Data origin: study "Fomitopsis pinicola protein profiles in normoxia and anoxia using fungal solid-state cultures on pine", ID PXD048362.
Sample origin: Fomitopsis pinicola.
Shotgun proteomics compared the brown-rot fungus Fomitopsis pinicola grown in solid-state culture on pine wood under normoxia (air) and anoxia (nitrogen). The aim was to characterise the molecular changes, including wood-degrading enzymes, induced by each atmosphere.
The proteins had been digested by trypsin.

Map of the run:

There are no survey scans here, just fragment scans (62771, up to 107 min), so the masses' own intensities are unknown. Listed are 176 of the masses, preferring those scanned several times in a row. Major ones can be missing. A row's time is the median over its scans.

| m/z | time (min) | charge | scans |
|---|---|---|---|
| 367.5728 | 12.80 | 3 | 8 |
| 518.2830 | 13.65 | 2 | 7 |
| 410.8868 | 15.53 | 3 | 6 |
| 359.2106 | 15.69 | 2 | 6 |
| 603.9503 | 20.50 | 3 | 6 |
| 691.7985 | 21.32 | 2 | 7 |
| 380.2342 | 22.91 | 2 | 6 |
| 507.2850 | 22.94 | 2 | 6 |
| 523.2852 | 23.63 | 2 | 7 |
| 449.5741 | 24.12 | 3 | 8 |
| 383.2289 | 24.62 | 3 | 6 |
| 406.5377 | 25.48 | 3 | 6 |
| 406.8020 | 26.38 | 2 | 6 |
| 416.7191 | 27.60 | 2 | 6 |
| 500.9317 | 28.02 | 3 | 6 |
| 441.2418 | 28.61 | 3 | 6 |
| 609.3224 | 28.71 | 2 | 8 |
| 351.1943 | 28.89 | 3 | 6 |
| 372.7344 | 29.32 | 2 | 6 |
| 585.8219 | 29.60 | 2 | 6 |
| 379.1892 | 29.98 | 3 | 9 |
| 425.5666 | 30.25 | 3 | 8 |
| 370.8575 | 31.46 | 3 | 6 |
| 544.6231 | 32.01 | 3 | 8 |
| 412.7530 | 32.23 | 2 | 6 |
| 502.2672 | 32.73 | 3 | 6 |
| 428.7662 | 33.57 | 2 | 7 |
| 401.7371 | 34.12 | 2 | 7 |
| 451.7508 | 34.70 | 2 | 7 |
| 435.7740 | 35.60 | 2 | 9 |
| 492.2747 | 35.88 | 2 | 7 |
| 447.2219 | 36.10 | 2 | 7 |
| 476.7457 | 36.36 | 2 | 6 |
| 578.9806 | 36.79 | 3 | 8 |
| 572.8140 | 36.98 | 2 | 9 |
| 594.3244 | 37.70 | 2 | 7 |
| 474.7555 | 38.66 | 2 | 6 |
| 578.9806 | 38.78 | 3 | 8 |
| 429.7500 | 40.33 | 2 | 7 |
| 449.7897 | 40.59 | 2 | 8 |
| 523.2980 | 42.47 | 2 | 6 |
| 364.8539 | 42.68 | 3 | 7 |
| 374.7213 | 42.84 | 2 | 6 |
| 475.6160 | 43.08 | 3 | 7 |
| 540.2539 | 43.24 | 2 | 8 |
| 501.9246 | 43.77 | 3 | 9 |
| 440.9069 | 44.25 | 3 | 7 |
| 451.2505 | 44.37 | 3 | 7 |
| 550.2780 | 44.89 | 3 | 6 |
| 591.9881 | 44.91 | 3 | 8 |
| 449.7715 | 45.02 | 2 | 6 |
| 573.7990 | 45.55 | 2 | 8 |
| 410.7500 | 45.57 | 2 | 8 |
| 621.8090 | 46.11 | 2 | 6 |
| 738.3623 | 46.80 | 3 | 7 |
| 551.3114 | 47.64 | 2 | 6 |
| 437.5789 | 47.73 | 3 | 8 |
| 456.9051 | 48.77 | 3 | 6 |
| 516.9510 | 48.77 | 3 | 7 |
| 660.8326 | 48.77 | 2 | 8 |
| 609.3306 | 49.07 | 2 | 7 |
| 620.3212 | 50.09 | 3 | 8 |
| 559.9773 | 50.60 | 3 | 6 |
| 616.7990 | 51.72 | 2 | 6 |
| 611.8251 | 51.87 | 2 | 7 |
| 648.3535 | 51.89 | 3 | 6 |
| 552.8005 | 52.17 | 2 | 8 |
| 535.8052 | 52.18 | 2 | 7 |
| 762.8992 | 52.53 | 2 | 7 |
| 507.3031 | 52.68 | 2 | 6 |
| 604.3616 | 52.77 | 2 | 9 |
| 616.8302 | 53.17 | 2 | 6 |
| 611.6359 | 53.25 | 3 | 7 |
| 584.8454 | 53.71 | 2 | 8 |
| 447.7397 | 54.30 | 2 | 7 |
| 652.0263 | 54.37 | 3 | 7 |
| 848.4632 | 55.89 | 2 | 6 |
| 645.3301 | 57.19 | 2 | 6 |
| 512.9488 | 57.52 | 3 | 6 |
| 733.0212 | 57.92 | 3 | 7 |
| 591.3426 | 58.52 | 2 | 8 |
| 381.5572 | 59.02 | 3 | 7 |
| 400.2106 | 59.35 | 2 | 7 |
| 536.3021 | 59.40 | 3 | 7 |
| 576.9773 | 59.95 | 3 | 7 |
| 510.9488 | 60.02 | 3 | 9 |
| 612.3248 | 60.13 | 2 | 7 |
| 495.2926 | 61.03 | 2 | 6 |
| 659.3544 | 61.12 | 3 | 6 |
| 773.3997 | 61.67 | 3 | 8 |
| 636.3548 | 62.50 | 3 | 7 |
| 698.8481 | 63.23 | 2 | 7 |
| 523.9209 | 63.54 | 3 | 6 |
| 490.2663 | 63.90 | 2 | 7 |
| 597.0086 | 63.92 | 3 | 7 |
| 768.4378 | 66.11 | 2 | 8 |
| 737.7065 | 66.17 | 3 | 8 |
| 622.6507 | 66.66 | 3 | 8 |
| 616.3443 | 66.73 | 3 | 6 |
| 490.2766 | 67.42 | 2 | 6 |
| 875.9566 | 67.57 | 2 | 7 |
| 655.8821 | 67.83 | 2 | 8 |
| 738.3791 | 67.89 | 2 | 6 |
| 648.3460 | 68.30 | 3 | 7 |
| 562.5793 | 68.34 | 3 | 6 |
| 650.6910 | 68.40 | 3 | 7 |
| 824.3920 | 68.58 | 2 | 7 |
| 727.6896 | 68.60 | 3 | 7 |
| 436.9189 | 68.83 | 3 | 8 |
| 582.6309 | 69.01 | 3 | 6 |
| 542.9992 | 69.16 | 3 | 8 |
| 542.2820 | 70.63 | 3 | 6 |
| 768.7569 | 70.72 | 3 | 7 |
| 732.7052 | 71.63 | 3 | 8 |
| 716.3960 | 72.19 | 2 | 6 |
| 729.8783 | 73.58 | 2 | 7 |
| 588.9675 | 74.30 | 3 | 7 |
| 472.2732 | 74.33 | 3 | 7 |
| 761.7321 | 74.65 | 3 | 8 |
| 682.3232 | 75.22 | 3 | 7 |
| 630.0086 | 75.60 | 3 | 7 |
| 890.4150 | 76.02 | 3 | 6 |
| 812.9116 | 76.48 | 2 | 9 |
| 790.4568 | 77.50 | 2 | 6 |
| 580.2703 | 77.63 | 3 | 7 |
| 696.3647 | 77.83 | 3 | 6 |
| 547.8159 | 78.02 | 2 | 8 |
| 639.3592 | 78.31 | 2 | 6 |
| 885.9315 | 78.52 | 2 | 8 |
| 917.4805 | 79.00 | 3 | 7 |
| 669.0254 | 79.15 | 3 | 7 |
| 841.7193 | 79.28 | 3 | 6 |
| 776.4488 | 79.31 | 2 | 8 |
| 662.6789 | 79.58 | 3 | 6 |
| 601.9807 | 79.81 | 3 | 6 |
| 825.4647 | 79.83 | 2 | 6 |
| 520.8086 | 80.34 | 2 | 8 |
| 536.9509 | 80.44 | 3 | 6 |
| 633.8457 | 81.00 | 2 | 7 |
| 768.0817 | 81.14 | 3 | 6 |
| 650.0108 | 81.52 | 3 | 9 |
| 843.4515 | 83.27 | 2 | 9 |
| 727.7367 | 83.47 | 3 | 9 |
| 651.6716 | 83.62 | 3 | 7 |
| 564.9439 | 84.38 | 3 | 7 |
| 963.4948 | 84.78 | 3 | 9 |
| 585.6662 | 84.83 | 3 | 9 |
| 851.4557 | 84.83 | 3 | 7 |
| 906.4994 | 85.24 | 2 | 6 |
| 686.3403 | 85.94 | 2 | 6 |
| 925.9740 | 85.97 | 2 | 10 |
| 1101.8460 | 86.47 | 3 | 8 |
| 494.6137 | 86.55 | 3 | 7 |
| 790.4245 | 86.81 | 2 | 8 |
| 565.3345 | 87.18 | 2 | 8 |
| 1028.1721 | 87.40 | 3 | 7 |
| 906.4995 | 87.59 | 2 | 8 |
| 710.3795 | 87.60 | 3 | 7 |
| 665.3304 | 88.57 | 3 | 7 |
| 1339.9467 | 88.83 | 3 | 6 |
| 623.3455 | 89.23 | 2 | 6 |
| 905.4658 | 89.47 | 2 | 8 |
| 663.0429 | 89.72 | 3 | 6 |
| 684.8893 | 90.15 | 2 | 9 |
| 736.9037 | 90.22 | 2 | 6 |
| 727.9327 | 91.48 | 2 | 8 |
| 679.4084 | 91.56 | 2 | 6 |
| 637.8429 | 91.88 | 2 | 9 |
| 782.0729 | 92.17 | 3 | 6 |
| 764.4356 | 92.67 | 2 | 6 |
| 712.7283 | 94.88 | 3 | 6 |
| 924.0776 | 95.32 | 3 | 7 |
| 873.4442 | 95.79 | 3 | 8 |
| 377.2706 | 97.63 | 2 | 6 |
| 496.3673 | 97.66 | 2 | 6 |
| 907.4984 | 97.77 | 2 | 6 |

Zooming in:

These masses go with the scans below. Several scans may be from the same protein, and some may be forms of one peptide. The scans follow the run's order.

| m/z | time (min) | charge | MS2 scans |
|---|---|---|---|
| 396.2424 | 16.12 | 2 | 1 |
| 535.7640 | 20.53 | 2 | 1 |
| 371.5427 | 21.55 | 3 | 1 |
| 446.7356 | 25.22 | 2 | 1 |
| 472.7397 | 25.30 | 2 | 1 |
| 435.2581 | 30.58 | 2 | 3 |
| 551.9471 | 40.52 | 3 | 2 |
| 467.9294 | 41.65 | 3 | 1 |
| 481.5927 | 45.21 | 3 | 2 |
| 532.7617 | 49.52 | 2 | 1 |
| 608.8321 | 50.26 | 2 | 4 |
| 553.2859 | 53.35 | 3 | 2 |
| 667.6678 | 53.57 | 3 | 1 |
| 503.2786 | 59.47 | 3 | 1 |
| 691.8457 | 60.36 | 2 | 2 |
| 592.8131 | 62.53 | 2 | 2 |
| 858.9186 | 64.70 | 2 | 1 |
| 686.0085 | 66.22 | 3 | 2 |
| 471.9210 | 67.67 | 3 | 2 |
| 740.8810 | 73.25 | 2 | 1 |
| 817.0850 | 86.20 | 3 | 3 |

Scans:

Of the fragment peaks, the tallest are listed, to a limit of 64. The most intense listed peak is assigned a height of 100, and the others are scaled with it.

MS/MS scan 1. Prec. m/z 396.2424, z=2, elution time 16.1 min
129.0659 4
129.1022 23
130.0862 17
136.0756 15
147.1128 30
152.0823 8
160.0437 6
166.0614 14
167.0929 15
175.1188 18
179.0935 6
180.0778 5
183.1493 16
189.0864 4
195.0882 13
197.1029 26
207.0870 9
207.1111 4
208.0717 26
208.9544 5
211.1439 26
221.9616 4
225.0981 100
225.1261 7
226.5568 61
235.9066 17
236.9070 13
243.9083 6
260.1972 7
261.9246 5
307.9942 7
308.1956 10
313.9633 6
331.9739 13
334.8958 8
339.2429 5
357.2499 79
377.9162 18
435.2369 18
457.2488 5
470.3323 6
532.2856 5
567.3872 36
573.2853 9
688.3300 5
Peak identities: 129.10 (y1-H2O), 130.09 (y1-NH3), 147.11 (y1), 183.15 (int(PL-CO)), 197.10 (a2), 207.09 (b2-H2O), 211.14 (int(PL)), 225.10 (b2), 260.20 (y2), 308.20 (int(PLP)), 357.25 (y3), 435.24 (b4), 470.33 (y4), 532.29 (b5), 567.39 (y5)
Likeliest peptide: SHPLPIK
Match probability: 0.99
From: Phenylalanine--tRNA ligase beta subunit (FOMPIDRAFT_1026498, S8DIW7, Fomitopsis schrenkii)

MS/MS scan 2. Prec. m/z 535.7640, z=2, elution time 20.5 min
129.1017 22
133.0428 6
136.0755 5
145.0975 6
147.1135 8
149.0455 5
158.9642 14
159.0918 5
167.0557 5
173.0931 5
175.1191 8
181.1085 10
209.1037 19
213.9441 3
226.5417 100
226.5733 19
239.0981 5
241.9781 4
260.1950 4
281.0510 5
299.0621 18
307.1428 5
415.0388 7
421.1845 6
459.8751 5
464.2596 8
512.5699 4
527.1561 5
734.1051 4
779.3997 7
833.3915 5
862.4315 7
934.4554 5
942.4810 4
Peak identities: 129.10 (y1-H2O), 133.04 (Imm-C(cam)), 147.11 (y1), 159.09 (Imm-W), 181.11 (a2), 209.10 (b2), 421.18 (y3), 464.26 (b5), 862.43 (y7)
Likeliest peptide: HAAALWC(cam)NK
Match probability: 0.95
From: Phenylalanine--tRNA ligase beta subunit (FOMPIDRAFT_1026498, S8DIW7, Fomitopsis schrenkii)

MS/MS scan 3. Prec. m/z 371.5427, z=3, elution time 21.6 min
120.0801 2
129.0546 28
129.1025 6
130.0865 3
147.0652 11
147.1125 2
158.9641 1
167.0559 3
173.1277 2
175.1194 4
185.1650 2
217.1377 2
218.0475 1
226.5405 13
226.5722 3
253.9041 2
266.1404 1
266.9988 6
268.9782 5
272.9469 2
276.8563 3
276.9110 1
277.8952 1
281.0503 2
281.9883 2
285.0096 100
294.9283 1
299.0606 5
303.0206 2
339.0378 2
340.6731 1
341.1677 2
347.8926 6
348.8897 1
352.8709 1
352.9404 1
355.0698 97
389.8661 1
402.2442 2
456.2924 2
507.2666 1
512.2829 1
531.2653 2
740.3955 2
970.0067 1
Peak identities: 129.10 (y1-H2O), 130.09 (y1-NH3), 147.11 (y1), 512.28 (y4), 740.40 (y6)
Likeliest peptide: KMLEVHIDK
Match probability: 0.90
From: DnaJ-domain-containing protein (FOMPIDRAFT_1023061, S8FK32, Fomitopsis schrenkii)

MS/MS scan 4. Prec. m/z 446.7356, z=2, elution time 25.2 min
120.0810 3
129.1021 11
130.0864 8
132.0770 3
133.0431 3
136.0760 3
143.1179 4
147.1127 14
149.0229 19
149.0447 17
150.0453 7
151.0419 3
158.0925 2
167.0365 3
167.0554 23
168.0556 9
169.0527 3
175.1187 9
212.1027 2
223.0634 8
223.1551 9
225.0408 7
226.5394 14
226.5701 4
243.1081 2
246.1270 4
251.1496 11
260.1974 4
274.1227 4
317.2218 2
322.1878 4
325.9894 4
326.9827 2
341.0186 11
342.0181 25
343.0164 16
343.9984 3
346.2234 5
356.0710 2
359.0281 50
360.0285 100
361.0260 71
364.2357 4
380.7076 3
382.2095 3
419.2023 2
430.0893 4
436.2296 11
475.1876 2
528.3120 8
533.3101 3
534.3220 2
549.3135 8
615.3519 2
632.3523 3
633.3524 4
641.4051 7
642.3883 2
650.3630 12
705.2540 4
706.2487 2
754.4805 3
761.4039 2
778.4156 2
Peak identities: 120.08 (Imm-F), 158.09 (y1-NH3), 175.12 (y1), 243.11 (b3), 322.19 (y2), 380.71 (y6-H2O^2), 419.20 (y3-NH3), 436.23 (y3), 549.31 (y4), 632.35 (y5-H2O), 650.36 (y5), 778.42 (y6)
Likeliest peptide: GGQTINFR
Match probability: 0.90
From: DnaJ-domain-containing protein (FOMPIDRAFT_1023061, S8FK32, Fomitopsis schrenkii)

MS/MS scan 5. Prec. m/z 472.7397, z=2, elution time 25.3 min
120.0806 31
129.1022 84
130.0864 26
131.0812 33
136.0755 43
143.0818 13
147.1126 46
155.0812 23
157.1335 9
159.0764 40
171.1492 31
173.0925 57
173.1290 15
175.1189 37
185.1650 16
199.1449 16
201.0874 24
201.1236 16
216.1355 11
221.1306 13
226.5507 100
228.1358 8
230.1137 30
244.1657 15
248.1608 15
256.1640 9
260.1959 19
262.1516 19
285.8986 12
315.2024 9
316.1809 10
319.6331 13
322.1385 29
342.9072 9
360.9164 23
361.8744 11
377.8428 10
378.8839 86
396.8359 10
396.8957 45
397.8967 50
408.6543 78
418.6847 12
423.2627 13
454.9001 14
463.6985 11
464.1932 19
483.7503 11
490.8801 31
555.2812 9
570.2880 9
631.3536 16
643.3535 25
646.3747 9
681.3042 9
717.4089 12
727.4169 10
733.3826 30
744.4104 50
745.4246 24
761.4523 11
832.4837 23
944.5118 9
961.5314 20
Peak identities: 129.10 (y1-H2O), 130.09 (y1-NH3), 136.08 (Imm-Y), 147.11 (y1), 173.09 (a2), 201.09 (b2), 260.20 (y2), 423.26 (y3), 643.35 (y5)
Likeliest peptide: AETGYYIK
Match probability: 0.95
From: Phenylalanine--tRNA ligase beta subunit (FOMPIDRAFT_1026498, S8DIW7, Fomitopsis schrenkii)

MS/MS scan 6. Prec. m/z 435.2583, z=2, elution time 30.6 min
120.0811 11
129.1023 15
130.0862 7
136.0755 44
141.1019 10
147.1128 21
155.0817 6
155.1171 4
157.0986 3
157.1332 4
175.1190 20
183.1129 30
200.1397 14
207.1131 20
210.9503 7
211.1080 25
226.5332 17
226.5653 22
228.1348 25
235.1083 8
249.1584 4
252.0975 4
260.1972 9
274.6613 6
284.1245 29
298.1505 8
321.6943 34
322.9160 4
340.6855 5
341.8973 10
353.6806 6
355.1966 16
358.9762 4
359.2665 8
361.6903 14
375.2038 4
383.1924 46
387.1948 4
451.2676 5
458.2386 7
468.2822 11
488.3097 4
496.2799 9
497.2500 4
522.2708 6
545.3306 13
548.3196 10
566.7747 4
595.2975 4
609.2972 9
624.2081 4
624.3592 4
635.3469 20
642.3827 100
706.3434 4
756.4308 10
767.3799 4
Peak identities: 129.10 (y1-H2O), 130.09 (y1-NH3), 147.11 (y1), 200.14 (a2), 211.11 (b2-NH3), 228.13 (b2), 260.20 (y2), 284.12 (int(PGE)), 321.69 (y6^2), 359.27 (y3), 383.19 (int(PGEV)), 488.31 (y4), 496.28 (int(PGEVI)), 545.33 (y5), 642.38 (y6), 756.43 (y7)
Likeliest peptide: INPGEVIK
Match probability: 0.99
From: DnaJ-domain-containing protein (FOMPIDRAFT_1023061, S8FK32, Fomitopsis schrenkii)

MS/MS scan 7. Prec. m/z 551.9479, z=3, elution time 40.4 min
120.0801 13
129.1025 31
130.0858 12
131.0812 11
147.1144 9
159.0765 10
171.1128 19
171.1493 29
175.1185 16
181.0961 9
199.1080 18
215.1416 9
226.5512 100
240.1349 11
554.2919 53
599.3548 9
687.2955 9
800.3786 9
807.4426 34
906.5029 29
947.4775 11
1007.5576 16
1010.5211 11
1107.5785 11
Peak identities: 129.10 (y1-H2O), 130.09 (y1-NH3), 131.08 (a2), 147.11 (y1), 159.08 (b2), 240.13 (b3-H2O), 554.29 (y10^2), 687.30 (y6), 800.38 (y7), 1010.52 (y9), 1107.58 (y10)
Likeliest peptide: GTVASMPPIINSDHSK
Match probability: 0.90
From: Phenylalanine--tRNA ligase beta subunit (FOMPIDRAFT_1026498, S8DIW7, Fomitopsis schrenkii)

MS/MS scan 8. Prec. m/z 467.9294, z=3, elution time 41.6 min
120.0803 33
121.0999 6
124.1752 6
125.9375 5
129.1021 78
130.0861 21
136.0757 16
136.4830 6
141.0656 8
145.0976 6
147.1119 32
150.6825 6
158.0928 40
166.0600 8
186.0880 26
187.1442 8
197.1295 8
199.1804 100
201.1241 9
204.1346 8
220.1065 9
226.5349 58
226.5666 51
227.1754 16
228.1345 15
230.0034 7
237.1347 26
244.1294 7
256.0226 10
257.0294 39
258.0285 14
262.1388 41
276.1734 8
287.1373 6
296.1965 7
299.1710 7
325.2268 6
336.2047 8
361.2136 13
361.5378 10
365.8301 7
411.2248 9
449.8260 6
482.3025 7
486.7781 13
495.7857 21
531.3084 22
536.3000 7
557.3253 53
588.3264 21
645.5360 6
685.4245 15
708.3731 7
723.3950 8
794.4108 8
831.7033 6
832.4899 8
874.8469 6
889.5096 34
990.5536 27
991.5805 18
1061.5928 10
Peak identities: 129.10 (y1-H2O), 130.09 (y1-NH3), 136.08 (Imm-Y), 147.11 (y1), 204.13 (y2), 237.13 (b2), 336.20 (b3), 723.40 (y6), 794.41 (b7)
Likeliest peptide: VHVTLEDLYKGK
Match probability: 0.90
From: DnaJ-domain-containing protein (FOMPIDRAFT_1023061, S8FK32, Fomitopsis schrenkii)
Another precursor seems to contribute: LINATGFKPVVDK (3+), giving 227.18 (b2), 262.14 (y2), 685.42 (y6), 832.49 (y7), 889.51 (y8), 1061.59 (y10)

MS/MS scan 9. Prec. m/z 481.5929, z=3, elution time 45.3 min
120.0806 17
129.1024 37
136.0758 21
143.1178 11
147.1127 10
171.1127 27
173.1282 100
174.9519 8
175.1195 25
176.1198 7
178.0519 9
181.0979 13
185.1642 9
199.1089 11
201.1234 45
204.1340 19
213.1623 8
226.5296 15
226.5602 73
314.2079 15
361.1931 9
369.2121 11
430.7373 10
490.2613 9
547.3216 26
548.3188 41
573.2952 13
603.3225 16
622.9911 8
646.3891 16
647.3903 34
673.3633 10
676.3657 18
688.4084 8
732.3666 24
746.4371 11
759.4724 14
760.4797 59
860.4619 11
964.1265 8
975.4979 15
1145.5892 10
Peak identities: 171.11 (a2), 175.12 (y1), 181.10 (b2-H2O), 199.11 (b2), 361.19 (y2), 369.21 (b4), 430.74 (y6^2), 573.30 (y9^2), 603.32 (y4), 673.36 (y11^2), 732.37 (y5), 860.46 (y6), 975.50 (y7), 1145.59 (y9)
Likeliest peptide: PTVAVDKEELWR
Match probability: 0.99
From: Phenylalanine--tRNA ligase beta subunit (FOMPIDRAFT_1026498, S8DIW7, Fomitopsis schrenkii)

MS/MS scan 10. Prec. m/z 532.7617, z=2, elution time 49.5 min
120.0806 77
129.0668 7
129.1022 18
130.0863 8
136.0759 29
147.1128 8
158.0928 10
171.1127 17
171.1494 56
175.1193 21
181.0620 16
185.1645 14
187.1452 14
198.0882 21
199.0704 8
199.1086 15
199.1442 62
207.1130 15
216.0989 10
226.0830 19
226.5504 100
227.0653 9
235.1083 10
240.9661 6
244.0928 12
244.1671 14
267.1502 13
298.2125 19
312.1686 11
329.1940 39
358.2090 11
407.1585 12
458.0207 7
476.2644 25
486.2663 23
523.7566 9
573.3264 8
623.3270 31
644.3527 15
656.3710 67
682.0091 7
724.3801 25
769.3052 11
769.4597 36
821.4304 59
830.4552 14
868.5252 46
Peak identities: 120.08 (Imm-F), 158.09 (y1-NH3), 175.12 (y1), 216.10 (a2), 226.08 (b2-H2O), 227.07 (b2-NH3), 244.09 (b2), 312.17 (y5^2), 329.19 (y3), 476.26 (y4), 523.76 (precursor-H2O^2), 623.33 (y5), 724.38 (y6), 821.43 (y7)
Likeliest peptide: QDPTFFPGR
Match probability: 0.99
From: Phenylalanine--tRNA ligase beta subunit (FOMPIDRAFT_1026498, S8DIW7, Fomitopsis schrenkii)

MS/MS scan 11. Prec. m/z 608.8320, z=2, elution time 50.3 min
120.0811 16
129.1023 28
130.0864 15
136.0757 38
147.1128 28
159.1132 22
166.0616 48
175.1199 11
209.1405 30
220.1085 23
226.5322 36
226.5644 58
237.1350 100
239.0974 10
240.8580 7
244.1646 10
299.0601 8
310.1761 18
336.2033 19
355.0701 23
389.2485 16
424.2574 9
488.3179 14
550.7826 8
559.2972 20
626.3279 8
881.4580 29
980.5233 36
Relative to scan 8, this peptide measures about 185.12 Da lighter. Shared peaks include scan 8's b2, b3 and y1.
Peak identities: 129.10 (y1-H2O), 130.09 (y1-NH3), 136.08 (Imm-Y), 147.11 (y1), 209.14 (a2), 237.14 (b2), 310.18 (y2), 336.20 (b3), 550.78 (y9-NH3^2), 559.30 (y9^2), 881.46 (y7), 980.52 (y8)
Likeliest peptide: VHVTLEDLYK
Match probability: 0.99
From: DnaJ-domain-containing protein (FOMPIDRAFT_1023061, S8FK32, Fomitopsis schrenkii)

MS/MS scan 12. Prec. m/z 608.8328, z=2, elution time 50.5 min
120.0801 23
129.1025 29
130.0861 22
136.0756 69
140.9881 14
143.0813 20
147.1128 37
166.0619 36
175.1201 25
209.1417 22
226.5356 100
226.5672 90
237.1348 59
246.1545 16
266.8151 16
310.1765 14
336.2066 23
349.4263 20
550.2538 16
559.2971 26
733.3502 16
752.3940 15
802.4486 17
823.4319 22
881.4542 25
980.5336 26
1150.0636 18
Same precursor as scan 11 and at about the same time. The peaks in common include that scan's b2, b3, y1, y2, y7, y8 and y9^2.
Peak identities: 129.10 (y1-H2O), 130.09 (y1-NH3), 136.08 (Imm-Y), 147.11 (y1), 209.14 (a2), 237.13 (b2), 310.18 (y2), 336.21 (b3), 559.30 (y9^2), 881.45 (y7), 980.53 (y8)
Likeliest peptide: VHVTLEDLYK
Match probability: 0.99
From: DnaJ-domain-containing protein (FOMPIDRAFT_1023061, S8FK32, Fomitopsis schrenkii)

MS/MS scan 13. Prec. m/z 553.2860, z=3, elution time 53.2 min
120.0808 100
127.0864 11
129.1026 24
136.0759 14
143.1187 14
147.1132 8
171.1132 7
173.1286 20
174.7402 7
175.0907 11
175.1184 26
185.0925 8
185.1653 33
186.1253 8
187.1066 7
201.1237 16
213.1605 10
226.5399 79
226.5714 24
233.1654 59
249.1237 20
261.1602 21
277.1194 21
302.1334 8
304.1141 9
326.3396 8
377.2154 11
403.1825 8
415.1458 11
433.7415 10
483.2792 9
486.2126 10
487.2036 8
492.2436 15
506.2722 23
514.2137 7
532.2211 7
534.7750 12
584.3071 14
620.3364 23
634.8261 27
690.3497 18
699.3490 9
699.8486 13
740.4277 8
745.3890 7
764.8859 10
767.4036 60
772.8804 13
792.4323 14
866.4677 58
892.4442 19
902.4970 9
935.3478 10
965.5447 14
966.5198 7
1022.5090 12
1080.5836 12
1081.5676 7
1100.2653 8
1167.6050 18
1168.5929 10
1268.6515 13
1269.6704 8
Peak identities: 120.08 (Imm-F), 175.12 (y1), 233.17 (a2), 249.12 (int(FE-CO)), 261.16 (b2), 277.12 (int(FE)), 302.13 (int(SDV)), 304.11 (int(TSD)), 377.22 (y3), 403.18 (int(TSDV)), 433.74 (y7^2), 483.28 (y8^2), 492.24 (y4), 584.31 (y10^2), 620.34 (y5), 634.83 (y11^2), 690.35 (y12-H2O^2), 699.35 (y12^2), 699.85 (y12^2 iso1), 767.40 (y6), 772.88 (y13^2), 866.47 (y7), 965.54 (y8), 1080.58 (y9), 1167.61 (y10), 1268.65 (y11)
Likeliest peptide: IFETSDVVFKDTTR
Match probability: 0.99
From: Phenylalanine--tRNA ligase beta subunit (FOMPIDRAFT_1026498, S8DIW7, Fomitopsis schrenkii)

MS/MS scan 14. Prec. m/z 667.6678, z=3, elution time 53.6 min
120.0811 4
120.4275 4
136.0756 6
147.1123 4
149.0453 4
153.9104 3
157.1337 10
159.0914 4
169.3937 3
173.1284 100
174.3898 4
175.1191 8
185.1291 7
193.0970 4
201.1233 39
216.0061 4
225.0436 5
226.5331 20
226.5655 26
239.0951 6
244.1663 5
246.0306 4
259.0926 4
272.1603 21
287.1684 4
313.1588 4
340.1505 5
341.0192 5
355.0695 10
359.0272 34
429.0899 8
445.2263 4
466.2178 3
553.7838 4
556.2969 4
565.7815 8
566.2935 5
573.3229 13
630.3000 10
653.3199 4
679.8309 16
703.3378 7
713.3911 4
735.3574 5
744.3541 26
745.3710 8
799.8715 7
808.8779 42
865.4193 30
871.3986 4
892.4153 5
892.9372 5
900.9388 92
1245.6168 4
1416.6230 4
Peak identities: 157.13 (int(IA-CO)), 173.13 (a2), 175.12 (y1), 185.13 (int(IA)), 201.12 (b2), 244.17 (a3), 259.09 (int(EE)), 272.16 (b3), 287.17 (y4^2), 556.30 (y4-NH3), 565.78 (y9^2), 573.32 (y4), 630.30 (y10^2), 679.83 (y11^2), 735.36 (y12-H2O^2), 744.35 (y12^2), 799.87 (y13-H2O^2), 808.88 (y13^2), 865.42 (y14^2), 871.40 (y7-NH3), 900.94 (y15^2)
Likeliest peptide: SIALEEVELEEADNRQR
Match probability: 0.99
From: DnaJ-domain-containing protein (FOMPIDRAFT_1023061, S8FK32, Fomitopsis schrenkii)

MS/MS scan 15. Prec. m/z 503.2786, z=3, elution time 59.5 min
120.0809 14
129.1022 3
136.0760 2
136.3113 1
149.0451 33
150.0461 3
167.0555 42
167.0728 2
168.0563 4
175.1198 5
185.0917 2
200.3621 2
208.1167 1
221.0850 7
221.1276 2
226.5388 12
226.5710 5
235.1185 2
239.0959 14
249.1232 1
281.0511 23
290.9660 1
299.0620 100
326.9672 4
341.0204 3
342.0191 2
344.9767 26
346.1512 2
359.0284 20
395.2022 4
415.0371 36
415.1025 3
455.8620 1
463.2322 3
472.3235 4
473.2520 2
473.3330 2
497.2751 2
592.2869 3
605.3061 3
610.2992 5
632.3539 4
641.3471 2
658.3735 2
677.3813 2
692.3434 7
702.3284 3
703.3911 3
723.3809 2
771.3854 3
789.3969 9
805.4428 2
Peak identities: 120.08 (Imm-F), 136.08 (Imm-Y), 175.12 (y1), 472.32 (y4), 497.28 (precursor-H2O^3), 632.35 (y5), 641.35 (b5-NH3), 658.37 (b5), 703.39 (y6), 805.44 (b6)
Likeliest peptide: QIRPYFAC(cam)AILR
Match probability: 0.90
From: Phenylalanine--tRNA ligase beta subunit (FOMPIDRAFT_1026498, S8DIW7, Fomitopsis schrenkii)

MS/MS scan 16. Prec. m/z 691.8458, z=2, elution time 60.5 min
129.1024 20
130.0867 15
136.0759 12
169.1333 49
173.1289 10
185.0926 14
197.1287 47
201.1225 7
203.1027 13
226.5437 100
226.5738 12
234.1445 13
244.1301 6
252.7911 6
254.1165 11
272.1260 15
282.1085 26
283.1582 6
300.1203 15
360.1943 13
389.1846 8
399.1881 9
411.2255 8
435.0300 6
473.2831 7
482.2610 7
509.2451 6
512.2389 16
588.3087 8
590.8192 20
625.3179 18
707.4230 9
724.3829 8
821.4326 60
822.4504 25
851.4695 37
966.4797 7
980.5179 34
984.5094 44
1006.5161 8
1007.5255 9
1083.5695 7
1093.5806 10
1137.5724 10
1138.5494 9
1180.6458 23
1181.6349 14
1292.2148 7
Peak identities: 129.10 (y1-H2O), 130.09 (y1-NH3), 136.08 (Imm-Y), 234.14 (y2), 272.13 (a3), 282.11 (b3-H2O), 300.12 (b3), 360.19 (int(PVY)), 399.19 (b4), 411.23 (y7^2), 512.24 (y4), 588.31 (int(PVIYD)), 590.82 (y10^2), 625.32 (y5), 724.38 (y6), 821.43 (y7), 966.48 (y8-H2O), 984.51 (y8), 1083.57 (y9), 1180.65 (y10)
Likeliest peptide: DSPVYPVIYDSK
Match probability: 0.99
From: Phenylalanine--tRNA ligase beta subunit (FOMPIDRAFT_1026498, S8DIW7, Fomitopsis schrenkii)

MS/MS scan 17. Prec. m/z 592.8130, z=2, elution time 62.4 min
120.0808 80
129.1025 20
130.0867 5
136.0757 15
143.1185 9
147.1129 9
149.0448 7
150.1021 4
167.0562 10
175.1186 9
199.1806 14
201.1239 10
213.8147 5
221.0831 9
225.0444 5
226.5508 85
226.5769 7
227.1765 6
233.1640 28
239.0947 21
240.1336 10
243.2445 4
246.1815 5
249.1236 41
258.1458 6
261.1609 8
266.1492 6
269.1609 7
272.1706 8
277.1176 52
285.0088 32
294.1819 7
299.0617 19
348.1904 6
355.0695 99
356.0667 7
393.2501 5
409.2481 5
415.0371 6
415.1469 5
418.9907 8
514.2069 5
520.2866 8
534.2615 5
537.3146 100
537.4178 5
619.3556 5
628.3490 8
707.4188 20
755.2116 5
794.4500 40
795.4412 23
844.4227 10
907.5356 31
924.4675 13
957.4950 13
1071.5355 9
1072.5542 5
Against scan 13, the neutral mass is about 473.22 Da lighter. Recurring here: that scan's b2. Shifted by that mass: scan 13's y5 to 147.11 (y1 here), y6 to 294.18 (y2 here), y7 to 393.25 (y3 here).
Peak identities: 120.08 (Imm-F), 129.10 (y1-H2O), 130.09 (y1-NH3), 147.11 (y1), 233.16 (a2), 261.16 (b2), 294.18 (y2), 393.25 (y3), 924.47 (y8), 1071.54 (y9)
Likeliest peptide: IFETSDVVFK
Match probability: 0.98
From: Phenylalanine--tRNA ligase beta subunit (FOMPIDRAFT_1026498, S8DIW7, Fomitopsis schrenkii)

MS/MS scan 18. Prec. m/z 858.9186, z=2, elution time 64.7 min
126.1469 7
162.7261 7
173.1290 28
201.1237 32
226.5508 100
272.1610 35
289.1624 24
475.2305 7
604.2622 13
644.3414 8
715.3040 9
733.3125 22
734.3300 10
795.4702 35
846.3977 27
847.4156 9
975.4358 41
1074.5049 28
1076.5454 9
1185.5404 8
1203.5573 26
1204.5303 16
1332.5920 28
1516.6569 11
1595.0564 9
Relative to scan 14, the neutral mass is about 284.16 Da lighter. The peaks in common include that scan's b2 and b3. Moved by the same mass: that scan's y4 to 289.16 (y2 here).
Peak identities: 173.13 (a2), 201.12 (b2), 272.16 (b3), 289.16 (y2), 475.23 (y4), 715.30 (y6-H2O), 733.31 (y6), 846.40 (y7), 975.44 (y8), 1074.50 (y9), 1185.54 (y10-H2O), 1203.56 (y10), 1332.59 (y11)
Likeliest peptide: SIALEEVELEEADNR
Match probability: 0.99
From: DnaJ-domain-containing protein (FOMPIDRAFT_1023061, S8FK32, Fomitopsis schrenkii)

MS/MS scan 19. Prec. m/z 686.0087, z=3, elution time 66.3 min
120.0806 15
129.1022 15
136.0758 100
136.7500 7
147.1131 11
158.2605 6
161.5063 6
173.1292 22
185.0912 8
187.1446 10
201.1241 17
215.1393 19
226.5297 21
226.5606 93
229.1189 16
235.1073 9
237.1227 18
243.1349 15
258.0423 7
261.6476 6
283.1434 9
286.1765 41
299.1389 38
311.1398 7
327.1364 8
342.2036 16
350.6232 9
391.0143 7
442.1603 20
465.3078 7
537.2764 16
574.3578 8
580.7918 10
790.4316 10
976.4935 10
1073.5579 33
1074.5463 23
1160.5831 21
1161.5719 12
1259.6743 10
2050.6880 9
Peak identities: 129.10 (y1-H2O), 136.08 (Imm-Y), 147.11 (y1), 299.14 (a2), 327.14 (b2), 342.20 (int(DLL)), 442.16 (b3), 537.28 (y10^2), 574.36 (y5), 580.79 (y11^2), 790.43 (y7), 976.49 (y9), 1073.56 (y10), 1160.58 (y11)
Likeliest peptide: YYDLLEVSPDASEADLKK
Match probability: 0.90
From: DnaJ-domain-containing protein (FOMPIDRAFT_1023061, S8FK32, Fomitopsis schrenkii)

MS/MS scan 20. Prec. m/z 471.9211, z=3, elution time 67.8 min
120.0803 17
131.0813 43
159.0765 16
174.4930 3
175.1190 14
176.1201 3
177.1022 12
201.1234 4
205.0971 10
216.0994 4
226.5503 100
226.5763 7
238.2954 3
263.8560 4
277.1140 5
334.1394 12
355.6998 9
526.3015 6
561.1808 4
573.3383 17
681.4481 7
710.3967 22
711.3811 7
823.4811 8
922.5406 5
Peak identities: 120.08 (Imm-F), 131.08 (a2), 159.08 (b2), 175.12 (y1), 176.12 (y1 iso1), 177.10 (int(GF-CO)), 205.10 (int(GF)), 216.10 (b3), 334.14 (int(GFE)), 355.70 (y6^2), 526.30 (y9^2), 573.34 (y5), 710.40 (y6), 823.48 (y7), 922.54 (y8)
Likeliest peptide: SAGFEVIHGILDR
Match probability: 0.99
From: Phenylalanine--tRNA ligase beta subunit (FOMPIDRAFT_1026498, S8DIW7, Fomitopsis schrenkii)

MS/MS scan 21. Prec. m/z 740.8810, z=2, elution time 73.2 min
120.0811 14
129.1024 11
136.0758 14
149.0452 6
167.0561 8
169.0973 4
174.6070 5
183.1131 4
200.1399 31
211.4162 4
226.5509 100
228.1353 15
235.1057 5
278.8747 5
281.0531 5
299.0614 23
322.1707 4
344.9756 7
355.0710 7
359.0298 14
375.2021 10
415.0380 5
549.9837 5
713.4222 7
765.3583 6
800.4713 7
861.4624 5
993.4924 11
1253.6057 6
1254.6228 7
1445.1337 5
Peak identities: 120.08 (Imm-F), 129.10 (y1-H2O), 200.14 (a2), 228.14 (b2), 375.20 (b3), 765.36 (y7), 993.49 (y9), 1253.61 (y11)
Likeliest peptide: NIFIDITATDETK
Match probability: 0.90
From: Phenylalanine--tRNA ligase beta subunit (FOMPIDRAFT_1026498, S8DIW7, Fomitopsis schrenkii)

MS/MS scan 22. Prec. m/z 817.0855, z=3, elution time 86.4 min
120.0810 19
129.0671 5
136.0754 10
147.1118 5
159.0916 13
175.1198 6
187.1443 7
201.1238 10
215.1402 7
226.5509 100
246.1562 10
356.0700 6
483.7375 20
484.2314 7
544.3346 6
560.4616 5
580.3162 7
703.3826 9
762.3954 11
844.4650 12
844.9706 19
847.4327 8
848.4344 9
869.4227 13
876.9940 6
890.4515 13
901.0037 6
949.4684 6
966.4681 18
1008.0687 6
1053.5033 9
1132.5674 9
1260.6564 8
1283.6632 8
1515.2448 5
Peak identities: 120.08 (Imm-F), 136.08 (Imm-Y), 175.12 (y1), 246.16 (y2), 483.74 (y8^2), 869.42 (y7), 966.47 (y8), 1053.50 (y9), 1283.66 (b12)
Likeliest peptide: IFVAIGTHDLDTLSPPFSYEAR
Match probability: 0.90
From: Phenylalanine--tRNA ligase beta subunit (FOMPIDRAFT_1026498, S8DIW7, Fomitopsis schrenkii)

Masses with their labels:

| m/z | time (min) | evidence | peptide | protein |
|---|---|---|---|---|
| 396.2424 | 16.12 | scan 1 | SHPLPIK | Phenylalanine--tRNA ligase beta subunit (S8DIW7) |
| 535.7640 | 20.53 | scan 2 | HAAALWC(cam)NK | Phenylalanine--tRNA ligase beta subunit (S8DIW7) |
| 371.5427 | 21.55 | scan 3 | KMLEVHIDK | DnaJ-domain-containing protein (S8FK32) |
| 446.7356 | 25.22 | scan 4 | GGQTINFR | DnaJ-domain-containing protein (S8FK32) |
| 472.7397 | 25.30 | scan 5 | AETGYYIK | Phenylalanine--tRNA ligase beta subunit (S8DIW7) |
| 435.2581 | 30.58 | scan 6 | INPGEVIK | DnaJ-domain-containing protein (S8FK32) |
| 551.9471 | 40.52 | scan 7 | GTVASMPPIINSDHSK | Phenylalanine--tRNA ligase beta subunit (S8DIW7) |
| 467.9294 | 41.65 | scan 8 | VHVTLEDLYKGK | DnaJ-domain-containing protein (S8FK32) |
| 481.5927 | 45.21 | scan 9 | PTVAVDKEELWR | Phenylalanine--tRNA ligase beta subunit (S8DIW7) |
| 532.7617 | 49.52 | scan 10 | QDPTFFPGR | Phenylalanine--tRNA ligase beta subunit (S8DIW7) |
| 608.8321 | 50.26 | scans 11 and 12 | VHVTLEDLYK | DnaJ-domain-containing protein (S8FK32) |
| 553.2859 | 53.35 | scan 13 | IFETSDVVFKDTTR | Phenylalanine--tRNA ligase beta subunit (S8DIW7) |
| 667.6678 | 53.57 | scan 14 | SIALEEVELEEADNRQR | DnaJ-domain-containing protein (S8FK32) |
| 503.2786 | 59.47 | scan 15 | QIRPYFAC(cam)AILR | Phenylalanine--tRNA ligase beta subunit (S8DIW7) |
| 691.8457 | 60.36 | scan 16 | DSPVYPVIYDSK | Phenylalanine--tRNA ligase beta subunit (S8DIW7) |
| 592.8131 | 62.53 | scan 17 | IFETSDVVFK | Phenylalanine--tRNA ligase beta subunit (S8DIW7) |
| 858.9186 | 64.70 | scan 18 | SIALEEVELEEADNR | DnaJ-domain-containing protein (S8FK32) |
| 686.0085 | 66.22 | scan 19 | YYDLLEVSPDASEADLKK | DnaJ-domain-containing protein (S8FK32) |
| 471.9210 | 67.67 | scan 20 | SAGFEVIHGILDR | Phenylalanine--tRNA ligase beta subunit (S8DIW7) |
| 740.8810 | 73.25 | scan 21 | NIFIDITATDETK | Phenylalanine--tRNA ligase beta subunit (S8DIW7) |
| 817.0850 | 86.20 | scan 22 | IFVAIGTHDLDTLSPPFSYEAR | Phenylalanine--tRNA ligase beta subunit (S8DIW7) |

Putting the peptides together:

- Scans 1, 2, 5, 7, 9, 10, 13, 15, 16, 17, 20, 21 and 22: 13 peptides of Phenylalanine--tRNA ligase beta subunit (FOMPIDRAFT_1026498, S8DIW7, Fomitopsis schrenkii). These scans cover residues 2-13, 114-125, 153-174, 214-241, 248-260, 466-486, 495-516, 533-540 and 543-551 of its 631 residues.
- Scans 3, 4, 6, 8, 11, 12, 14, 18 and 19: 8 peptides of DnaJ-domain-containing protein (FOMPIDRAFT_1023061, S8FK32, Fomitopsis schrenkii). These scans cover residues 7-24, 116-127, 210-218, 222-229, 293-300 and 359-375 of its 398 residues.